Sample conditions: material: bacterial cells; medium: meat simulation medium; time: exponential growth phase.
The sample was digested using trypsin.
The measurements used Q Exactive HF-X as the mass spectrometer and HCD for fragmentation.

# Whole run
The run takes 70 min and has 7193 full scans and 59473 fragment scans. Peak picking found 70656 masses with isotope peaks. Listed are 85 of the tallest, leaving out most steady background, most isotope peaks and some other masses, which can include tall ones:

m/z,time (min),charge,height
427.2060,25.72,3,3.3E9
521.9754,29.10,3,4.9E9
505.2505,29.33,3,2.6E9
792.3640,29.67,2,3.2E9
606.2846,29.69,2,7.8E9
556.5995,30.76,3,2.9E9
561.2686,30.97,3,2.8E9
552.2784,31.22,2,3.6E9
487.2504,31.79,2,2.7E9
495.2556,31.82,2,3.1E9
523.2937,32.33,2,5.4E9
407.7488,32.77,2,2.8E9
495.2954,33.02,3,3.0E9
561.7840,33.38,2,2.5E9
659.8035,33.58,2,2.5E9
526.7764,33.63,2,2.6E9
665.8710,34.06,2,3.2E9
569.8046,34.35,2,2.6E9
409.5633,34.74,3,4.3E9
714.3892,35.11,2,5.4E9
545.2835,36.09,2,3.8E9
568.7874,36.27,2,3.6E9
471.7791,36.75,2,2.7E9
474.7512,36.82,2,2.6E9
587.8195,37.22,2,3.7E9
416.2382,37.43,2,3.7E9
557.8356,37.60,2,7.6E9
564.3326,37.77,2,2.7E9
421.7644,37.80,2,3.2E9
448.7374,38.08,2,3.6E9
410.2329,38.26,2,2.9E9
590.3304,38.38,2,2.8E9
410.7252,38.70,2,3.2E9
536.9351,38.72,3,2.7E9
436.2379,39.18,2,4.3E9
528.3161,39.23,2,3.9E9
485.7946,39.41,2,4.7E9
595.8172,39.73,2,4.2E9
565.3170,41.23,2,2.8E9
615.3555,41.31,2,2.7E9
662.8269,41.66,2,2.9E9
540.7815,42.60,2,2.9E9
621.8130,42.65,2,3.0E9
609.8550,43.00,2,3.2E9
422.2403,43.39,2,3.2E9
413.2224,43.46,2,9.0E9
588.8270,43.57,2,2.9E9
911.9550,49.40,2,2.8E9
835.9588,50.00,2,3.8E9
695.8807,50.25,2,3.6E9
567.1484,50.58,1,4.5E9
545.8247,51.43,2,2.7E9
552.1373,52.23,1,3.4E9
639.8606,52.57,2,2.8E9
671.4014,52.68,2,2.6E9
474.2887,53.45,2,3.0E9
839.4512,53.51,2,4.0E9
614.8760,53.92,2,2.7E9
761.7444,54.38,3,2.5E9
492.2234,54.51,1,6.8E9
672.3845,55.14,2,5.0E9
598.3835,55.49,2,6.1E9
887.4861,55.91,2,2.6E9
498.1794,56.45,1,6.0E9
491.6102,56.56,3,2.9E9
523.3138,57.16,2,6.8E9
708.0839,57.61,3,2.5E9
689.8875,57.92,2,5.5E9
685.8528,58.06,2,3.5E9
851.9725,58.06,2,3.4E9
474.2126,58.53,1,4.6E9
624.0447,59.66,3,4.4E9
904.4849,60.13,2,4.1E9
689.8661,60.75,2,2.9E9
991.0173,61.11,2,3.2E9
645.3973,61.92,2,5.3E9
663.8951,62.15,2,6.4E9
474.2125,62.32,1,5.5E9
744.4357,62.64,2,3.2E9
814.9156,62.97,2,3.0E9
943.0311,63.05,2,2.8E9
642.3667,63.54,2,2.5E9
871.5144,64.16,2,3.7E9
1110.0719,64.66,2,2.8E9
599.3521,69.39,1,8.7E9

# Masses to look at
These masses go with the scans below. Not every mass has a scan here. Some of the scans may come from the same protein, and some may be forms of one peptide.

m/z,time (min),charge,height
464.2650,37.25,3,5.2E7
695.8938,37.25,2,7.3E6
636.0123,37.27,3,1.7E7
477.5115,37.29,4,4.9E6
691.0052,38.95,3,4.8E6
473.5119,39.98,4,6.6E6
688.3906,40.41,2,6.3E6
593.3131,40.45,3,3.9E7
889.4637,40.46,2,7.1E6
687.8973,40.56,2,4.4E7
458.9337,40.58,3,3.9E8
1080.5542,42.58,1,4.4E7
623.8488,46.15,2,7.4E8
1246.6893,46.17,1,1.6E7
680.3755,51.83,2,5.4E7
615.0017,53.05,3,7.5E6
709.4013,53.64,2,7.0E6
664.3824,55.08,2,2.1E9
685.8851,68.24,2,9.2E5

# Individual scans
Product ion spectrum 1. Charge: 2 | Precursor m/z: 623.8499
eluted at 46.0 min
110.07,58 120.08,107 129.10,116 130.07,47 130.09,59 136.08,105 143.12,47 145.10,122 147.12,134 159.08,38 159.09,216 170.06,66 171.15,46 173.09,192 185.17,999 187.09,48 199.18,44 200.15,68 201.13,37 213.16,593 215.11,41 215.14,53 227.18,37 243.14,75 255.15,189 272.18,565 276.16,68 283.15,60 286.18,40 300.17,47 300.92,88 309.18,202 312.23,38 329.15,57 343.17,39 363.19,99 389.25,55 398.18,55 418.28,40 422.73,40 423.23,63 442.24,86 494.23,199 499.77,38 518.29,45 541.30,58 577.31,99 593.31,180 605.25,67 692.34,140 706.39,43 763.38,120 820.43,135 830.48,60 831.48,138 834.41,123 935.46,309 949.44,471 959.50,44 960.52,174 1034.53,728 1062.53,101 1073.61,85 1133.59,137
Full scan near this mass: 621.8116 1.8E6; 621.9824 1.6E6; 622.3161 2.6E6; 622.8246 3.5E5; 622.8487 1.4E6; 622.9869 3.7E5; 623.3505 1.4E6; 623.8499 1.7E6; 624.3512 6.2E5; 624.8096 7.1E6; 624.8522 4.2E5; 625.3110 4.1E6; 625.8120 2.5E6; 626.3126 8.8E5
Annotation:
147.12  y1 +K
276.16  y2 +E
363.19  y3 +S
494.23  y4 +M
593.31  y5 +V
706.39  y6 +I
820.43  y7 +N
935.46  y8 +D
1034.53  y9 +V
213.16  b2 +IV
312.23  b3 +V
541.30  b5 +DN
129.10  y1-H2O
130.09  y1-NH3
185.17  a2
215.11  int VD
329.15  int VDN
343.17  int DNI
442.24  int VDNI
Proposed sequence: IVVDNIVMSEK [99%]
Source protein: FMN-binding protein (MX635_08755, A0AAW8RBX1)
Further peaks fit a co-eluting peptide: TAIEAQLEEIK/2 at m/z 622.85, with b2 173.09, b3 286.18, y3 389.25, y4 518.29, y7 830.48

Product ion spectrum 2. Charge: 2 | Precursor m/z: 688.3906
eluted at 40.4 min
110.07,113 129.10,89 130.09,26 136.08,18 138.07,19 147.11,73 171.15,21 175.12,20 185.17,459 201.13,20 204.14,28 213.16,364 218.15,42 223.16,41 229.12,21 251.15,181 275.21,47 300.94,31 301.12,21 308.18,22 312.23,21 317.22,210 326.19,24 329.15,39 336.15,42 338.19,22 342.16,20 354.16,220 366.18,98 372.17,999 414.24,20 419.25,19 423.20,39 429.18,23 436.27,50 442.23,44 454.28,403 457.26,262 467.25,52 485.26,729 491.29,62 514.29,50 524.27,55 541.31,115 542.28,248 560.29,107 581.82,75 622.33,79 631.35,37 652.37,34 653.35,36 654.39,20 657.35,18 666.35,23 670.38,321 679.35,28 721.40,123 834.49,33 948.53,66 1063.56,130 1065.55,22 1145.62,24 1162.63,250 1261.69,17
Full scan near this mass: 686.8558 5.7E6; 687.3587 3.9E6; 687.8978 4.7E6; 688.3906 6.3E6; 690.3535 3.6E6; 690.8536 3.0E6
Annotation:
147.11  y1 +K
275.21  y2 +K
491.29  y4 +SE
622.33  y5 +M
721.40  y6 +V
834.49  y7 +I
948.53  y8 +N
1063.56  y9 +D
1162.63  y10 +V
581.82  y10^2+
1261.69  y11 +V
631.35  y11^2+
213.16  b2 +IV
312.23  b3 +V
654.39  b6 +DNI
129.10  y1-H2O
130.09  y1-NH3
185.17  a2
329.15  int VDN
442.23  int VDNI
Proposed sequence: IVVDNIVMSEKK with an M+1 precursor [90%]
Source protein: FMN-binding protein (MX635_08755, A0AAW8RBX1)

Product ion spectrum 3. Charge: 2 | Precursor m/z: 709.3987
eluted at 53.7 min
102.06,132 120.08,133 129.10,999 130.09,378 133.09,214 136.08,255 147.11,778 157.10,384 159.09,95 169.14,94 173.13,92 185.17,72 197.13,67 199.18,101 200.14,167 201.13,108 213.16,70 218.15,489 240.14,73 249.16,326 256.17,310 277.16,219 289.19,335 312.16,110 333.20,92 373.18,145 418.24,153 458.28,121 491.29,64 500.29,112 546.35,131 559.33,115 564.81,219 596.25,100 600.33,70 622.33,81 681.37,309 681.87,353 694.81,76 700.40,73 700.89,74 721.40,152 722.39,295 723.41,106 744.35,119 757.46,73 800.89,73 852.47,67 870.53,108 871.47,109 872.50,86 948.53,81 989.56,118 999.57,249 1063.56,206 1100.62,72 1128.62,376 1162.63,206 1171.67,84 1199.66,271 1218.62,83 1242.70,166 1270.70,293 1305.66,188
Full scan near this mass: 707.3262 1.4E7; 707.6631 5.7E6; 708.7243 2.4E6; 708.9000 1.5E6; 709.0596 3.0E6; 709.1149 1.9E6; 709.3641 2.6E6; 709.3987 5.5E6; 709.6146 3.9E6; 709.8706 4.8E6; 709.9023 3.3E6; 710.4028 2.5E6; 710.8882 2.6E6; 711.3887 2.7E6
Annotation:
147.11  y1 +K
491.29  y4 +SEK
622.33  y5 +M
721.40  y6 +V
948.53  y8 +NI
1063.56  y9 +D
1162.63  y10 +V
157.10  b1 +(carb)-I
256.17  b2 +V
130.09  y1-NH3
129.10  a1
700.89  p-NH3^2+
102.06  imm E
Proposed sequence: (carb)-IVVDNIVMSEKK [90%]
Source protein: FMN-binding protein (MX635_08755, A0AAW8RBX1)

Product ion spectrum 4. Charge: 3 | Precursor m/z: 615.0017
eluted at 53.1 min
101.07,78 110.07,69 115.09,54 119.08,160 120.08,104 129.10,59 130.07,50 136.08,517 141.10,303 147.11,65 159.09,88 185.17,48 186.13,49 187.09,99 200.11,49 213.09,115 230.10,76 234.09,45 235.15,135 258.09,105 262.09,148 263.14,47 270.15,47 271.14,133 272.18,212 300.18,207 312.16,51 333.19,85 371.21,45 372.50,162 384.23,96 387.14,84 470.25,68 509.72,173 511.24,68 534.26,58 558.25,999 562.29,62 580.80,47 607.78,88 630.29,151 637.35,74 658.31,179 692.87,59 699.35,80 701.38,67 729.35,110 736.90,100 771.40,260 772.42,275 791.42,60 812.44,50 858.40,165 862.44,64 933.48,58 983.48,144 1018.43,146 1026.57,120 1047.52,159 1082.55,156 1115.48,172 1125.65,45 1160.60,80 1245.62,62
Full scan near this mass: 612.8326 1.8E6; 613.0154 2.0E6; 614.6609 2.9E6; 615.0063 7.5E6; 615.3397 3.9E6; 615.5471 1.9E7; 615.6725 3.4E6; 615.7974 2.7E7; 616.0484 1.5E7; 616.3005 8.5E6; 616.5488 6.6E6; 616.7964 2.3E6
Annotation:
147.11  y1 +K
534.26  y5
862.44  y8 +AEK
933.48  y9 +A
1047.52  y10 +N
1160.60  y11 +I
580.80  y11^2+
637.35  y12^2+ +L
701.38  y13^2+ +Q
736.90  y14^2+ +A
772.42  y15^2+ +A
300.18  b2 +LW
371.21  b3 +A
129.10  y1-H2O
187.09  y3-NH3^2+
692.87  y13-NH3^2+
272.18  a2
271.14  int AAQ
384.23  int AAQL
101.07  imm Q
159.09  imm W
Proposed sequence: LWAAQLINAAEKGSQDK [99%]
Source protein: FMN-binding protein (MX635_08755, A0AAW8RBX1)
Further peaks fit a co-eluting peptide: IEMHFLPDVYVPC(cam)EVC(cam)HGTR/4 at m/z 615.55, with y3 333.19, y4 470.25, b4 511.24, b5 658.31, y6 729.35, b6 771.40, y7 858.40, b8 983.48, y8 1018.43, b9 1082.55, y9 1115.48

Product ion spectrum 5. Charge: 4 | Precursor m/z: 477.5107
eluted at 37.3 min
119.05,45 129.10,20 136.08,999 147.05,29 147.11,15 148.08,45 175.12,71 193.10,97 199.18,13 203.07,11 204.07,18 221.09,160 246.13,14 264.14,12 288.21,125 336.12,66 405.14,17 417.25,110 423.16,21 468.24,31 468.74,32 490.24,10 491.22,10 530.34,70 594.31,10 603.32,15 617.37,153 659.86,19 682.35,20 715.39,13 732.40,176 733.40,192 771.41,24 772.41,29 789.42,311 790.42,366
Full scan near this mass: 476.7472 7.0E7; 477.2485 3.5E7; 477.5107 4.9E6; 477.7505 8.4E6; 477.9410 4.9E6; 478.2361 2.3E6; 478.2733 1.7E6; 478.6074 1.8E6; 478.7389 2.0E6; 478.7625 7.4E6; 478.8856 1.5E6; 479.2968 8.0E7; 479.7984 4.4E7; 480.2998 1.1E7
Annotation: none
Proposed sequence: no confident match

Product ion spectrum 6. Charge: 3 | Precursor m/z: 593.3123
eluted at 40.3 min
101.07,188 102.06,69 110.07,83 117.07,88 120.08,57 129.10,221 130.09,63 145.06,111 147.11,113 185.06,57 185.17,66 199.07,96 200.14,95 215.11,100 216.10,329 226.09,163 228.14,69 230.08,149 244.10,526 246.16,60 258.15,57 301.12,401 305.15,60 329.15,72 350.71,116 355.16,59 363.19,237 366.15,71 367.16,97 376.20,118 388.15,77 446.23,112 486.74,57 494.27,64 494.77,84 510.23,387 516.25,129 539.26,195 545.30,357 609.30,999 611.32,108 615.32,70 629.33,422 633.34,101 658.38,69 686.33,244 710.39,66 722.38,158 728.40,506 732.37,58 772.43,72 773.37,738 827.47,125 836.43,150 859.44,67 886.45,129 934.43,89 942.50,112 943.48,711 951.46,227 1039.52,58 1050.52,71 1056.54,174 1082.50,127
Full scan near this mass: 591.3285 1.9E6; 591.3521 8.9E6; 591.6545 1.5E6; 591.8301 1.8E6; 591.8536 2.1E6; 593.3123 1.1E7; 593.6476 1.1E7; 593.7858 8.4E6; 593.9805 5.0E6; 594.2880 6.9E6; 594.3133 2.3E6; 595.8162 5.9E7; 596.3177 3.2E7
Annotation:
147.11  y1 +K
363.19  y3 +SE
510.23  y4 +M(ox)
609.30  y5 +V
305.15  y5^2+
722.38  y6 +I
836.43  y7 +N
951.46  y8 +D
1050.52  y9 +V
145.06  b2 +GS
388.15  b4 +QD
516.25  b5 +K
629.33  b6 +I
728.40  b7 +V
827.47  b8 +V
942.50  b9 +D
1056.54  b10 +N
129.10  y1-H2O
130.09  y1-NH3
258.15  y2-H2O
446.23  y4-CH4SO
545.30  y5-CH4SO
658.38  y6-CH4SO
772.43  y7-CH4SO
934.43  y8-NH3
710.39  b7-H2O
1039.52  b10-NH3
117.07  a2
200.14  int NI-CO
215.11  int VD
216.10  int SQ
228.14  int NI
230.08  int DN
329.15  int VDN
101.07  imm Q
102.06  imm E
Proposed sequence: GSQDKIVVDNIVM(ox)SEK [99%]
Source protein: FMN-binding protein (MX635_08755, A0AAW8RBX1)
Further peaks fit a co-eluting peptide: NEGLSFYSNR/2 at m/z 593.78, with b2 244.10, b3 301.12, y3 376.20, y4 539.26, y5 686.33, y6 773.37, y7 886.45, y8 943.48

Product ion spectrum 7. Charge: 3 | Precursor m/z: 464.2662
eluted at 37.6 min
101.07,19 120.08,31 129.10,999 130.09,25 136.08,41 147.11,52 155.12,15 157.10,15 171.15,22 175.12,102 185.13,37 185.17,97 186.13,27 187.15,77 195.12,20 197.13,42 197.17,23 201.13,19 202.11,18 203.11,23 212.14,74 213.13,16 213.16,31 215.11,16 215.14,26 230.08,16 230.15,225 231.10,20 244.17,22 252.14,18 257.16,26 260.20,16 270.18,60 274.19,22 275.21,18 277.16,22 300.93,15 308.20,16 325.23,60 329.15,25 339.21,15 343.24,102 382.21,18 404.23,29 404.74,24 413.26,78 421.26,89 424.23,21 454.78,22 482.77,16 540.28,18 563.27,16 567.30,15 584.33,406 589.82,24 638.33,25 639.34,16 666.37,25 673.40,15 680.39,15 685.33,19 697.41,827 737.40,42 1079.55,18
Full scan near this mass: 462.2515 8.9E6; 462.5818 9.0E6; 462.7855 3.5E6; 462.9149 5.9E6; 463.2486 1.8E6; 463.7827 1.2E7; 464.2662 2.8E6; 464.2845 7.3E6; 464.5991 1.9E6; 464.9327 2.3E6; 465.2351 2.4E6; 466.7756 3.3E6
Relative to scan 1, the neutral mass is about 144.09 Da heavier. Recurring here: that scan's b2 and y1. Moved by the same mass: that scan's y4 to 638.33 (y5 here), y5 to 737.40 (y6 here), y8 to 1079.55 (y9 here).
Annotation:
147.11  y1 +K
275.21  y2 +K
638.33  y5 +M(ox)SE
737.40  y6 +V
482.77  y8^2+ +NI
1079.55  y9 +D
540.28  y9^2+
589.82  y10^2+ +V
213.16  b2 +IV
129.10  y1-H2O
130.09  y1-NH3
673.40  y6-CH4SO
185.17  a2
Proposed sequence: IVVDNIVM(ox)SEKK [90%]
Source protein: FMN-binding protein (MX635_08755, A0AAW8RBX1)
Further peaks fit a co-eluting peptide: TKLYFVR/2 at m/z 463.78, with y1 175.12, b2 230.15, y2 274.19, b3 343.24, y3 421.26, y4 584.33, y5 697.41

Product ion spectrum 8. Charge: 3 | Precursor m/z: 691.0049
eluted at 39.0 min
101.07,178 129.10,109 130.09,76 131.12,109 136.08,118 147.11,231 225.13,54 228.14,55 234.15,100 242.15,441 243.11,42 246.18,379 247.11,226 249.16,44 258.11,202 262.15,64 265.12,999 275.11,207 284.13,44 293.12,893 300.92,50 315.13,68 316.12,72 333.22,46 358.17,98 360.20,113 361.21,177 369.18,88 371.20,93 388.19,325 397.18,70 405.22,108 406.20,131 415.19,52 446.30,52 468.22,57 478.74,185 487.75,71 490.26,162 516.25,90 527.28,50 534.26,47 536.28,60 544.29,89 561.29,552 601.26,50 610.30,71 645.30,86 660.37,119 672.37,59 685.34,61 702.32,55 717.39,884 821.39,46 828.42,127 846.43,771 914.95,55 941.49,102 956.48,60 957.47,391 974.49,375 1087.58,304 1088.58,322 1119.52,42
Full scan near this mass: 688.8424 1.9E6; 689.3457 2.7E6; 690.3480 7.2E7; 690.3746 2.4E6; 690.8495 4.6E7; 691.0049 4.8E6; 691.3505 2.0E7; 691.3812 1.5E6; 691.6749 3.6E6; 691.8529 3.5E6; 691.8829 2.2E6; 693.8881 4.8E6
Annotation:
147.11  y1 +K
821.39  y7
1119.52  y11
914.95  y18^2+
610.30  y18^3+
243.11  b2 +QN
129.10  y1-H2O
130.09  y1-NH3
685.34  b14-H2O^2+
101.07  a1
Proposed sequence: QNPGEVEVVSGAT(-h2o)HSSESFK [15%]; or QNPGEVEVVS(-h2o)GATHSSESFK [10%]
The doubt is over which residue is modified.
Source protein: FMN-binding protein (MX635_08755, A0AAW8RBX1), if the peptide is right

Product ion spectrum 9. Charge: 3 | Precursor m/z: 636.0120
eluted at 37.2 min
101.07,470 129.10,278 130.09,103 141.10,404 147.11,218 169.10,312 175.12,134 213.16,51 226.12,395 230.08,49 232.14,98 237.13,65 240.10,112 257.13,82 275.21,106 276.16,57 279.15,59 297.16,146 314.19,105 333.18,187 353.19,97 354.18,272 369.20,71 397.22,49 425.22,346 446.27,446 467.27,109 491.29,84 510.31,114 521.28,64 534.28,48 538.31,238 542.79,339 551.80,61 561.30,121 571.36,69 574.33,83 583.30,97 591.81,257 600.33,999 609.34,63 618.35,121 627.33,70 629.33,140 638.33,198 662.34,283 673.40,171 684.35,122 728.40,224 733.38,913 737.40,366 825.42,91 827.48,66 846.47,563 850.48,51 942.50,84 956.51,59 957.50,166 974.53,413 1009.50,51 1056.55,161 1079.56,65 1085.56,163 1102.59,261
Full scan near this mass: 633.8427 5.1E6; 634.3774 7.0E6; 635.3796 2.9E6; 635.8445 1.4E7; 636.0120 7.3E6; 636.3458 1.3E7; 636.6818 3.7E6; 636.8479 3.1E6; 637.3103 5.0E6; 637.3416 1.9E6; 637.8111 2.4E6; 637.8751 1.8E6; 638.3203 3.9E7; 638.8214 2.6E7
Relative to scan 6, the neutral mass is about 128.10 Da heavier. The peaks in common include scan 6's b6, b7, b8, b9, b10 and y1. Shifted by that mass, divided by the ion's charge: that scan's y3 to 491.29 (y4 here), y4 to 638.33 (y5 here), y5 to 737.40 (y6 here), y5^2+ to 369.20 (y6^2+ here), y6 to 850.48 (y7 here).
Annotation:
147.11  y1 +K
275.21  y2 +K
491.29  y4 +SE
638.33  y5 +M(ox)
737.40  y6 +V
369.20  y6^2+
850.48  y7 +I
1079.56  y9 +DN
629.33  b6
728.40  b7 +V
827.48  b8 +V
942.50  b9 +D
1056.55  b10 +N
129.10  y1-H2O
130.09  y1-NH3
574.33  y5-CH4SO
673.40  y6-CH4SO
101.07  imm Q
Proposed sequence: GSQDKIVVDNIVM(ox)SEKK [99%]
Source protein: FMN-binding protein (MX635_08755, A0AAW8RBX1)

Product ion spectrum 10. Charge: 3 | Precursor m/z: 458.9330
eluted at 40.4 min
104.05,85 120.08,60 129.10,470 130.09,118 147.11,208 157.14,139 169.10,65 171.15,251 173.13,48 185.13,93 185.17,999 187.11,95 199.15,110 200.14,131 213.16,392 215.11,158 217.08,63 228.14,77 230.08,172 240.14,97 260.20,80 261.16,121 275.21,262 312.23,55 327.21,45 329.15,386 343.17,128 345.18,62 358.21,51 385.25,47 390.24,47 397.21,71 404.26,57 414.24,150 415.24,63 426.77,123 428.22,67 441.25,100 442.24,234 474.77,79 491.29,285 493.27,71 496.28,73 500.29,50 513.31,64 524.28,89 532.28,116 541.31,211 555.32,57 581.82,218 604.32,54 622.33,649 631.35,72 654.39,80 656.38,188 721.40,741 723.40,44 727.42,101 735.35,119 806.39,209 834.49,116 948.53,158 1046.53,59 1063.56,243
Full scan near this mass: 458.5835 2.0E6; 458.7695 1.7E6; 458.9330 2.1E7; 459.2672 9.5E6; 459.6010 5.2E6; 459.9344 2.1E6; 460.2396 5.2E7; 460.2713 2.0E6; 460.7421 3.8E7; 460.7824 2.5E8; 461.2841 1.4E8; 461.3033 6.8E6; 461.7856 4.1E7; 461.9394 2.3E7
Relative to scan 7, this peptide measures about 16.00 Da lighter. Shared peaks include that scan's b2, y1 and y2. Moved by the same mass, divided by the ion's charge: scan 7's y5 to 622.33, y6 to 721.40, y8^2+ to 474.77, y9 to 1063.56, y9^2+ to 532.28.
Annotation:
147.11  y1 +K
275.21  y2 +K
404.26  y3 +E
491.29  y4 +S
622.33  y5 +M
721.40  y6 +V
834.49  y7 +I
948.53  y8 +N
474.77  y8^2+
1063.56  y9 +D
532.28  y9^2+
581.82  y10^2+ +V
631.35  y11^2+ +V
213.16  b2 +IV
312.23  b3 +V
541.31  b5 +DN
654.39  b6 +I
129.10  y1-H2O
130.09  y1-NH3
604.32  y5-H2O
1046.53  y9-NH3
524.28  b5-NH3
185.17  a2
513.31  a5
171.15  int VV-CO
187.11  int VD-CO
199.15  int VV
200.14  int NI-CO
215.11  int VD
217.08  int SE
228.14  int NI
230.08  int DN
327.21  int NIV
329.15  int VDN
343.17  int DNI
345.18  int SEK
442.24  int VDNI
104.05  imm M
Proposed sequence: IVVDNIVMSEKK [99%]
Source protein: FMN-binding protein (MX635_08755, A0AAW8RBX1)

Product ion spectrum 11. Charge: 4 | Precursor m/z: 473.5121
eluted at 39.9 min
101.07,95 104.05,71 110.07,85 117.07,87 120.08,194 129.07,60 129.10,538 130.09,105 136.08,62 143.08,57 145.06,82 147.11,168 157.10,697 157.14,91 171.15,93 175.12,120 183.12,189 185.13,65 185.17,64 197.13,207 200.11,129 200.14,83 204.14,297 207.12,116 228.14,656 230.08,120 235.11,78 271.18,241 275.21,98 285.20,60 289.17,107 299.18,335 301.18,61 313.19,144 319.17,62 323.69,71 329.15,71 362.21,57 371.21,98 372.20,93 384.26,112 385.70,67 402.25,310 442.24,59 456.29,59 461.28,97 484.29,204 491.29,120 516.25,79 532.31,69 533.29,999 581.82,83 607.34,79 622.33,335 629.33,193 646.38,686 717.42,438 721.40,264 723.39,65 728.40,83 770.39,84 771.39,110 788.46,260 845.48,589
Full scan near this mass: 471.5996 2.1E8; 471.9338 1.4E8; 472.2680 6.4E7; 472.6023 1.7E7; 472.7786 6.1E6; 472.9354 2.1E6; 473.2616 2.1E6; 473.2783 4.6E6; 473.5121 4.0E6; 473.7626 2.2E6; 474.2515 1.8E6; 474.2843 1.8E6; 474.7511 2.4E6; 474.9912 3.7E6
Annotation:
147.11  y1 +K
275.21  y2 +K
491.29  y4 +SE
622.33  y5 +M
721.40  y6 +V
581.82  y10^2+
145.06  b2 +GS
516.25  b5 +QDK
629.33  b6 +I
728.40  b7 +V
129.10  y1-H2O
130.09  y1-NH3
117.07  a2
101.07  imm Q
104.05  imm M
Proposed sequence: GSQDKIVVDNIVMSEKK with an M+1 precursor [99%]
Source protein: FMN-binding protein (MX635_08755, A0AAW8RBX1)

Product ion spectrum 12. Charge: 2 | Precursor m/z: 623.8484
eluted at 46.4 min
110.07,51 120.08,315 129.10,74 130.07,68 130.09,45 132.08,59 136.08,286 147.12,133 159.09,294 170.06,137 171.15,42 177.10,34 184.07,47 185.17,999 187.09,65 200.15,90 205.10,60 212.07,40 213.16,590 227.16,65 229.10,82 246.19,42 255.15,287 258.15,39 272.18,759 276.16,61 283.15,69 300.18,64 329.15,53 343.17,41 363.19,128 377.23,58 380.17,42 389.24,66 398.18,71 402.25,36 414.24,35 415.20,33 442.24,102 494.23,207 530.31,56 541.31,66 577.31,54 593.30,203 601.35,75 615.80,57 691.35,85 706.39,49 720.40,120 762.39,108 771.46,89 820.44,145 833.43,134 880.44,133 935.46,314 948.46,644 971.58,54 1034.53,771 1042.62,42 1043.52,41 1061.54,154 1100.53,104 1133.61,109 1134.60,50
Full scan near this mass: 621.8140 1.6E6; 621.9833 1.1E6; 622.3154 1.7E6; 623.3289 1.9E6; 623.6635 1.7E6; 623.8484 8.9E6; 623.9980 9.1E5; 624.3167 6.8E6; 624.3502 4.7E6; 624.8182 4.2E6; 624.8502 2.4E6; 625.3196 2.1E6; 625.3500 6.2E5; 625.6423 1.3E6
Same precursor as scan 1 and at about the same time. Recurring here: that scan's y2, y3, y4, y5, y6, y7, y8 and y9.
Annotation:
147.12  y1 +K
276.16  y2 +E
363.19  y3 +S
494.23  y4 +M
593.30  y5 +V
706.39  y6 +I
820.44  y7 +N
935.46  y8 +D
1034.53  y9 +V
1133.61  y10 +V
213.16  b2 +IV
541.31  b5 +VDN
129.10  y1-H2O
130.09  y1-NH3
258.15  y2-H2O
185.17  a2
329.15  int VDN
343.17  int DNI
442.24  int VDNI
Proposed sequence: IVVDNIVMSEK [99%]
Source protein: FMN-binding protein (MX635_08755, A0AAW8RBX1)
Further peaks fit a co-eluting peptide: NNMTDIHASIGLAQINR/3 at m/z 623.33, with b2 229.10, y3 402.25, y4 530.31, y5 601.35, y7 771.46, y9 971.58, y10 1042.62

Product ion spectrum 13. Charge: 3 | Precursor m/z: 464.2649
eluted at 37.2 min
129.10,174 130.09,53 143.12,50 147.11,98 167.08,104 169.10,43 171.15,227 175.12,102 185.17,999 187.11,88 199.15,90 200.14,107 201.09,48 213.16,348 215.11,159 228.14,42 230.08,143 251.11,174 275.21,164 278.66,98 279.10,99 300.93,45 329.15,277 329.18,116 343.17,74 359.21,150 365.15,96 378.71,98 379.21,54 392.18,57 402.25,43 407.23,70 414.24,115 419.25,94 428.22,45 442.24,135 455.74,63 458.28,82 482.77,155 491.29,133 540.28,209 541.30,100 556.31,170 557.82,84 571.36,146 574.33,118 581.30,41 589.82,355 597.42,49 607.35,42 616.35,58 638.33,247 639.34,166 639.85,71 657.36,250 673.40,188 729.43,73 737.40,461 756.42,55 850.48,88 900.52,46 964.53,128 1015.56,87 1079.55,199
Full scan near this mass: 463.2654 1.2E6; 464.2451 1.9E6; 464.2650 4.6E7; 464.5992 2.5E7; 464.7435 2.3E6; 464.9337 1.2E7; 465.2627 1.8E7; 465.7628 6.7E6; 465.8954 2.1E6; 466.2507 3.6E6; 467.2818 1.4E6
The same precursor as scan 7 and at about the same time. The peaks in common include that scan's y1, y2, y5, y6, y8^2+, y9, y9^2+ and y10^2+.
Annotation:
147.11  y1 +K
275.21  y2 +K
491.29  y4 +SE
638.33  y5 +M(ox)
737.40  y6 +V
850.48  y7 +I
964.53  y8 +N
482.77  y8^2+
1079.55  y9 +D
540.28  y9^2+
589.82  y10^2+ +V
213.16  b2 +IV
541.30  b5 +VDN
129.10  y1-H2O
130.09  y1-NH3
574.33  y5-CH4SO
673.40  y6-CH4SO
1015.56  y9-CH4SO
557.82  y10-CH4SO^2+
581.30  y10-NH3^2+
185.17  a2
171.15  int VV-CO
187.11  int VD-CO
199.15  int VV
200.14  int NI-CO
215.11  int VD
228.14  int NI
230.08  int DN
329.15  int VDN
343.17  int DNI
442.24  int VDNI
Proposed sequence: IVVDNIVM(ox)SEKK [99%]
Source protein: FMN-binding protein (MX635_08755, A0AAW8RBX1)

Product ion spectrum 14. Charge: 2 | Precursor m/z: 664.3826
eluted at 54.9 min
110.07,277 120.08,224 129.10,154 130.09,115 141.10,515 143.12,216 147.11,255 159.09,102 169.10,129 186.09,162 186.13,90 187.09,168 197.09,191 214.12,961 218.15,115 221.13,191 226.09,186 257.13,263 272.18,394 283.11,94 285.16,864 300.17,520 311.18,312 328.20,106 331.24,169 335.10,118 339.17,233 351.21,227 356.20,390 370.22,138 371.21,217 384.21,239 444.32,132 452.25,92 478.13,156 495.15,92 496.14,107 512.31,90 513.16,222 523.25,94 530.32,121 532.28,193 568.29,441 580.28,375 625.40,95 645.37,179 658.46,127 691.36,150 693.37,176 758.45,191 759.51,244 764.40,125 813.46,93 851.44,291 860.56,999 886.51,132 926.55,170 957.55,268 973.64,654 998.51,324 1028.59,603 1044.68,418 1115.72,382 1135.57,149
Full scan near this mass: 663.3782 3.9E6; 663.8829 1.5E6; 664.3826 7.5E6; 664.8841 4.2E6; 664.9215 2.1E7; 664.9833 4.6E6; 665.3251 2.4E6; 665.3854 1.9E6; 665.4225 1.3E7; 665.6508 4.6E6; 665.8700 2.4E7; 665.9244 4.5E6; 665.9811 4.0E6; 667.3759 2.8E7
Relative to scan 4, this peptide measures about 515.23 Da lighter. The peaks in common include scan 4's b2, b3 and y1. Moved by the same mass: scan 4's y10 to 532.28 (y5 here), y11 to 645.37 (y6 here).
Annotation:
147.11  y1 +K
532.28  y5
645.37  y6 +I
758.45  y7 +L
886.51  y8 +Q
957.55  y9 +A
1028.59  y10 +A
300.17  b2 +LW
371.21  b3 +A
129.10  y1-H2O
130.09  y1-NH3
272.18  a2
159.09  imm W
Proposed sequence: LWAAQLINAAEK [99%]
Source protein: FMN-binding protein (MX635_08755, A0AAW8RBX1)
Further peaks fit a co-eluting peptide: VNAAITTTLLLAK/2 at m/z 664.92, with b2 214.12, y2 218.15, b3 285.16, y3 331.24, b4 356.20, y4 444.32, y6 658.46, y7 759.51, y8 860.56, y9 973.64, y10 1044.68, y11 1115.72

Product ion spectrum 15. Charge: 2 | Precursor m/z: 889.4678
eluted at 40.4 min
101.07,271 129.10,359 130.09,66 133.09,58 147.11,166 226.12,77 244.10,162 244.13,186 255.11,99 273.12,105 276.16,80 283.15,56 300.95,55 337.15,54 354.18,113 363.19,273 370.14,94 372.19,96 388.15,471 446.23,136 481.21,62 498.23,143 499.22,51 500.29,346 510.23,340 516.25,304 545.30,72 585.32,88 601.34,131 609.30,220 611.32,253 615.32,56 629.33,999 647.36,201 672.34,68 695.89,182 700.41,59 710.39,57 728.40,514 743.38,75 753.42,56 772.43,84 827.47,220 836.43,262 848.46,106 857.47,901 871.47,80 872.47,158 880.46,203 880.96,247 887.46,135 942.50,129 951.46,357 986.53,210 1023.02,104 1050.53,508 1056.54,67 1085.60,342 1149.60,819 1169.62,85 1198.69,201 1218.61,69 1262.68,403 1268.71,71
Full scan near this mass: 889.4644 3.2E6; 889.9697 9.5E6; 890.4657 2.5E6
The same neutral mass as scan 6, at another charge and at about the same time. Shared peaks include scan 6's b10, y1, y3, y4, y5, y7, y8 and y9.
Annotation:
147.11  y1 +K
276.16  y2 +E
363.19  y3 +S
510.23  y4 +M(ox)
609.30  y5 +V
836.43  y7 +NI
951.46  y8 +D
1050.53  y9 +V
1149.60  y10 +V
1262.68  y11 +I
695.89  y12^2+ +K
273.12  b3 +GSQ
388.15  b4 +D
516.25  b5 +K
629.33  b6 +I
728.40  b7 +V
827.47  b8 +V
942.50  b9 +D
1056.54  b10 +N
1169.62  b11 +I
585.32  b11^2+
1268.71  b12 +V
129.10  y1-H2O
130.09  y1-NH3
446.23  y4-CH4SO
545.30  y5-CH4SO
772.43  y7-CH4SO
887.46  y8-CH4SO
986.53  y9-CH4SO
1085.60  y10-CH4SO
1198.69  y11-CH4SO
255.11  b3-H2O
370.14  b4-H2O
498.23  b5-H2O
499.22  b5-NH3
611.32  b6-H2O
710.39  b7-H2O
743.38  b14-NH3^2+
601.34  a6
700.41  a7
857.47  p-CH4SO^2+
880.46  p-H2O^2+
880.96  p-NH3^2+
244.10  int QD
244.13  int DK
372.19  int QDK
101.07  imm Q
Proposed sequence: GSQDKIVVDNIVM(ox)SEK [99%]
Source protein: FMN-binding protein (MX635_08755, A0AAW8RBX1)

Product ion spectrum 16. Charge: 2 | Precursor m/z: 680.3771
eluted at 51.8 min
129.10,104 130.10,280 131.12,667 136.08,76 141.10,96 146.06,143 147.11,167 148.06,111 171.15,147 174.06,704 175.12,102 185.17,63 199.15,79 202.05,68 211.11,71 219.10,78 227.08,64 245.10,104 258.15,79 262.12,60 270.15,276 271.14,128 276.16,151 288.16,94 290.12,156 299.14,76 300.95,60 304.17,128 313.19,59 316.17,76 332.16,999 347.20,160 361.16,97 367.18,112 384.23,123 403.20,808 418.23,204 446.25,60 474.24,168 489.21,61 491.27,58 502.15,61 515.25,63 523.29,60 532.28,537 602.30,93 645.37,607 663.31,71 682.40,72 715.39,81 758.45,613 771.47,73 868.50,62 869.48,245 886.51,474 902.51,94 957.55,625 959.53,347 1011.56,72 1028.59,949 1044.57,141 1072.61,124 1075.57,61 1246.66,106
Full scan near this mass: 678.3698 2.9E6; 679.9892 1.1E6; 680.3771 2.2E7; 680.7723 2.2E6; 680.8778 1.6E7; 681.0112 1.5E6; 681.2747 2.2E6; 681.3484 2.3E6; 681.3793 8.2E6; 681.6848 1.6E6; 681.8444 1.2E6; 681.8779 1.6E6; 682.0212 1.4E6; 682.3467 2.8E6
Compared with scan 14, this peptide measures about 31.99 Da heavier. Recurring here: that scan's y1, y5, y6, y7, y8, y9 and y10. Moved by the same mass: that scan's b2 to 332.16, b3 to 403.20.
Annotation:
147.11  y1 +K
276.16  y2 +E
347.20  y3 +A
418.23  y4 +A
532.28  y5 +N
645.37  y6 +I
758.45  y7 +L
886.51  y8 +Q
957.55  y9 +A
1028.59  y10 +A
1246.66  y11 +W(diox)
332.16  b2 +LW(diox)
403.20  b3 +A
474.24  b4 +A
602.30  b5 +Q
715.39  b6 +L
129.10  y1-H2O
258.15  y2-H2O
515.25  y5-NH3
868.50  y8-H2O
869.48  y8-NH3
1011.56  y10-NH3
304.17  a2
446.25  a4
262.12  int W(diox)A-CO
271.14  int AAQ
290.12  int W(diox)A
313.19  int AQL
361.16  int W(diox)AA
384.23  int AAQL
489.21  int W(diox)AAQ
Proposed sequence: LW(diox)AAQLINAAEK [90%]
Source protein: FMN-binding protein (MX635_08755, A0AAW8RBX1)

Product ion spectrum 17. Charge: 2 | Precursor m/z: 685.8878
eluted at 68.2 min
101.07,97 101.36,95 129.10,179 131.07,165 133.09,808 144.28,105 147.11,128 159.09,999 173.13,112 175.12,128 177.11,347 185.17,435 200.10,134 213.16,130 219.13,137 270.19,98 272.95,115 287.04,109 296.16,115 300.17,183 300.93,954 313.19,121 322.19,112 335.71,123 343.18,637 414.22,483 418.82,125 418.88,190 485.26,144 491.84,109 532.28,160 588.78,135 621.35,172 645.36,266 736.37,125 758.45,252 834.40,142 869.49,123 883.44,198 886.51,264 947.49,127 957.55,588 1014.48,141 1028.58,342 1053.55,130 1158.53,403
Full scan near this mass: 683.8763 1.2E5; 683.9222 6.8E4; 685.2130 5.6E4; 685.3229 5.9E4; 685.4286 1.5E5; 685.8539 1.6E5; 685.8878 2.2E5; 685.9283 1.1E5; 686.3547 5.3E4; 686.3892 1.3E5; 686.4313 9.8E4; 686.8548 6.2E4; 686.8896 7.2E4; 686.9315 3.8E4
Relative to scan 14, this peptide measures about 43.01 Da heavier. Shared peaks include scan 14's y1, y5, y6, y7, y8, y9 and y10. Moved by the same mass: that scan's b2 to 343.18, b3 to 414.22.
Annotation:
147.11  y1 +K
532.28  y5
645.36  y6 +I
758.45  y7 +L
886.51  y8 +Q
957.55  y9 +A
1028.58  y10 +A
343.18  b2 +(carb)-LW
414.22  b3 +A
485.26  b4 +A
869.49  y8-NH3
129.10  a1
200.10  int AQ
313.19  int AQL
101.07  imm Q
159.09  imm W
Proposed sequence: (carb)-LWAAQLINAAEK [85%]
Source protein: FMN-binding protein (MX635_08755, A0AAW8RBX1)

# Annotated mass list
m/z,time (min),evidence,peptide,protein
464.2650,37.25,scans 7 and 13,IVVDNIVM(ox)SEKK,FMN-binding protein (A0AAW8RBX1)
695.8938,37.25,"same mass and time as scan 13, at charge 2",IVVDNIVM(ox)SEKK,FMN-binding protein (A0AAW8RBX1)
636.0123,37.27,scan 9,GSQDKIVVDNIVM(ox)SEKK,FMN-binding protein (A0AAW8RBX1)
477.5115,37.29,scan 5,no label,-
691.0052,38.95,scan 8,QNPGEVEVVSGAT(-h2o)HSSESFK (only a guess),"FMN-binding protein (A0AAW8RBX1), if the peptide is right"
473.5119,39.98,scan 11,GSQDKIVVDNIVMSEKK with an M+1 precursor,FMN-binding protein (A0AAW8RBX1)
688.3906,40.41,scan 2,IVVDNIVMSEKK with an M+1 precursor,FMN-binding protein (A0AAW8RBX1)
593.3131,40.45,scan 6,GSQDKIVVDNIVM(ox)SEK,FMN-binding protein (A0AAW8RBX1)
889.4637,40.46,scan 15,GSQDKIVVDNIVM(ox)SEK,FMN-binding protein (A0AAW8RBX1)
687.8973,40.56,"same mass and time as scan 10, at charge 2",IVVDNIVMSEKK,FMN-binding protein (A0AAW8RBX1)
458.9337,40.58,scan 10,IVVDNIVMSEKK,FMN-binding protein (A0AAW8RBX1)
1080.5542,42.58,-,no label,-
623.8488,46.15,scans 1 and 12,IVVDNIVMSEK,FMN-binding protein (A0AAW8RBX1)
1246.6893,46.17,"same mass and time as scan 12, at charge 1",IVVDNIVMSEK,FMN-binding protein (A0AAW8RBX1)
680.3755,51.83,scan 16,LW(diox)AAQLINAAEK,FMN-binding protein (A0AAW8RBX1)
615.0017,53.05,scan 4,LWAAQLINAAEKGSQDK,FMN-binding protein (A0AAW8RBX1)
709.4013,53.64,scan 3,(carb)-IVVDNIVMSEKK,FMN-binding protein (A0AAW8RBX1)
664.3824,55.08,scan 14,LWAAQLINAAEK,FMN-binding protein (A0AAW8RBX1)
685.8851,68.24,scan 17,(carb)-LWAAQLINAAEK,FMN-binding protein (A0AAW8RBX1)

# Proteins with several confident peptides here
- Scans 1, 2, 3, 4, 6, 7, 9, 10, 11, 12, 13, 14, 15, 16 and 17: 6 peptides of FMN-binding protein (MX635_08755, A0AAW8RBX1). These scans cover residues 283-311 of its 311 residues. Scan 8 may belong here too.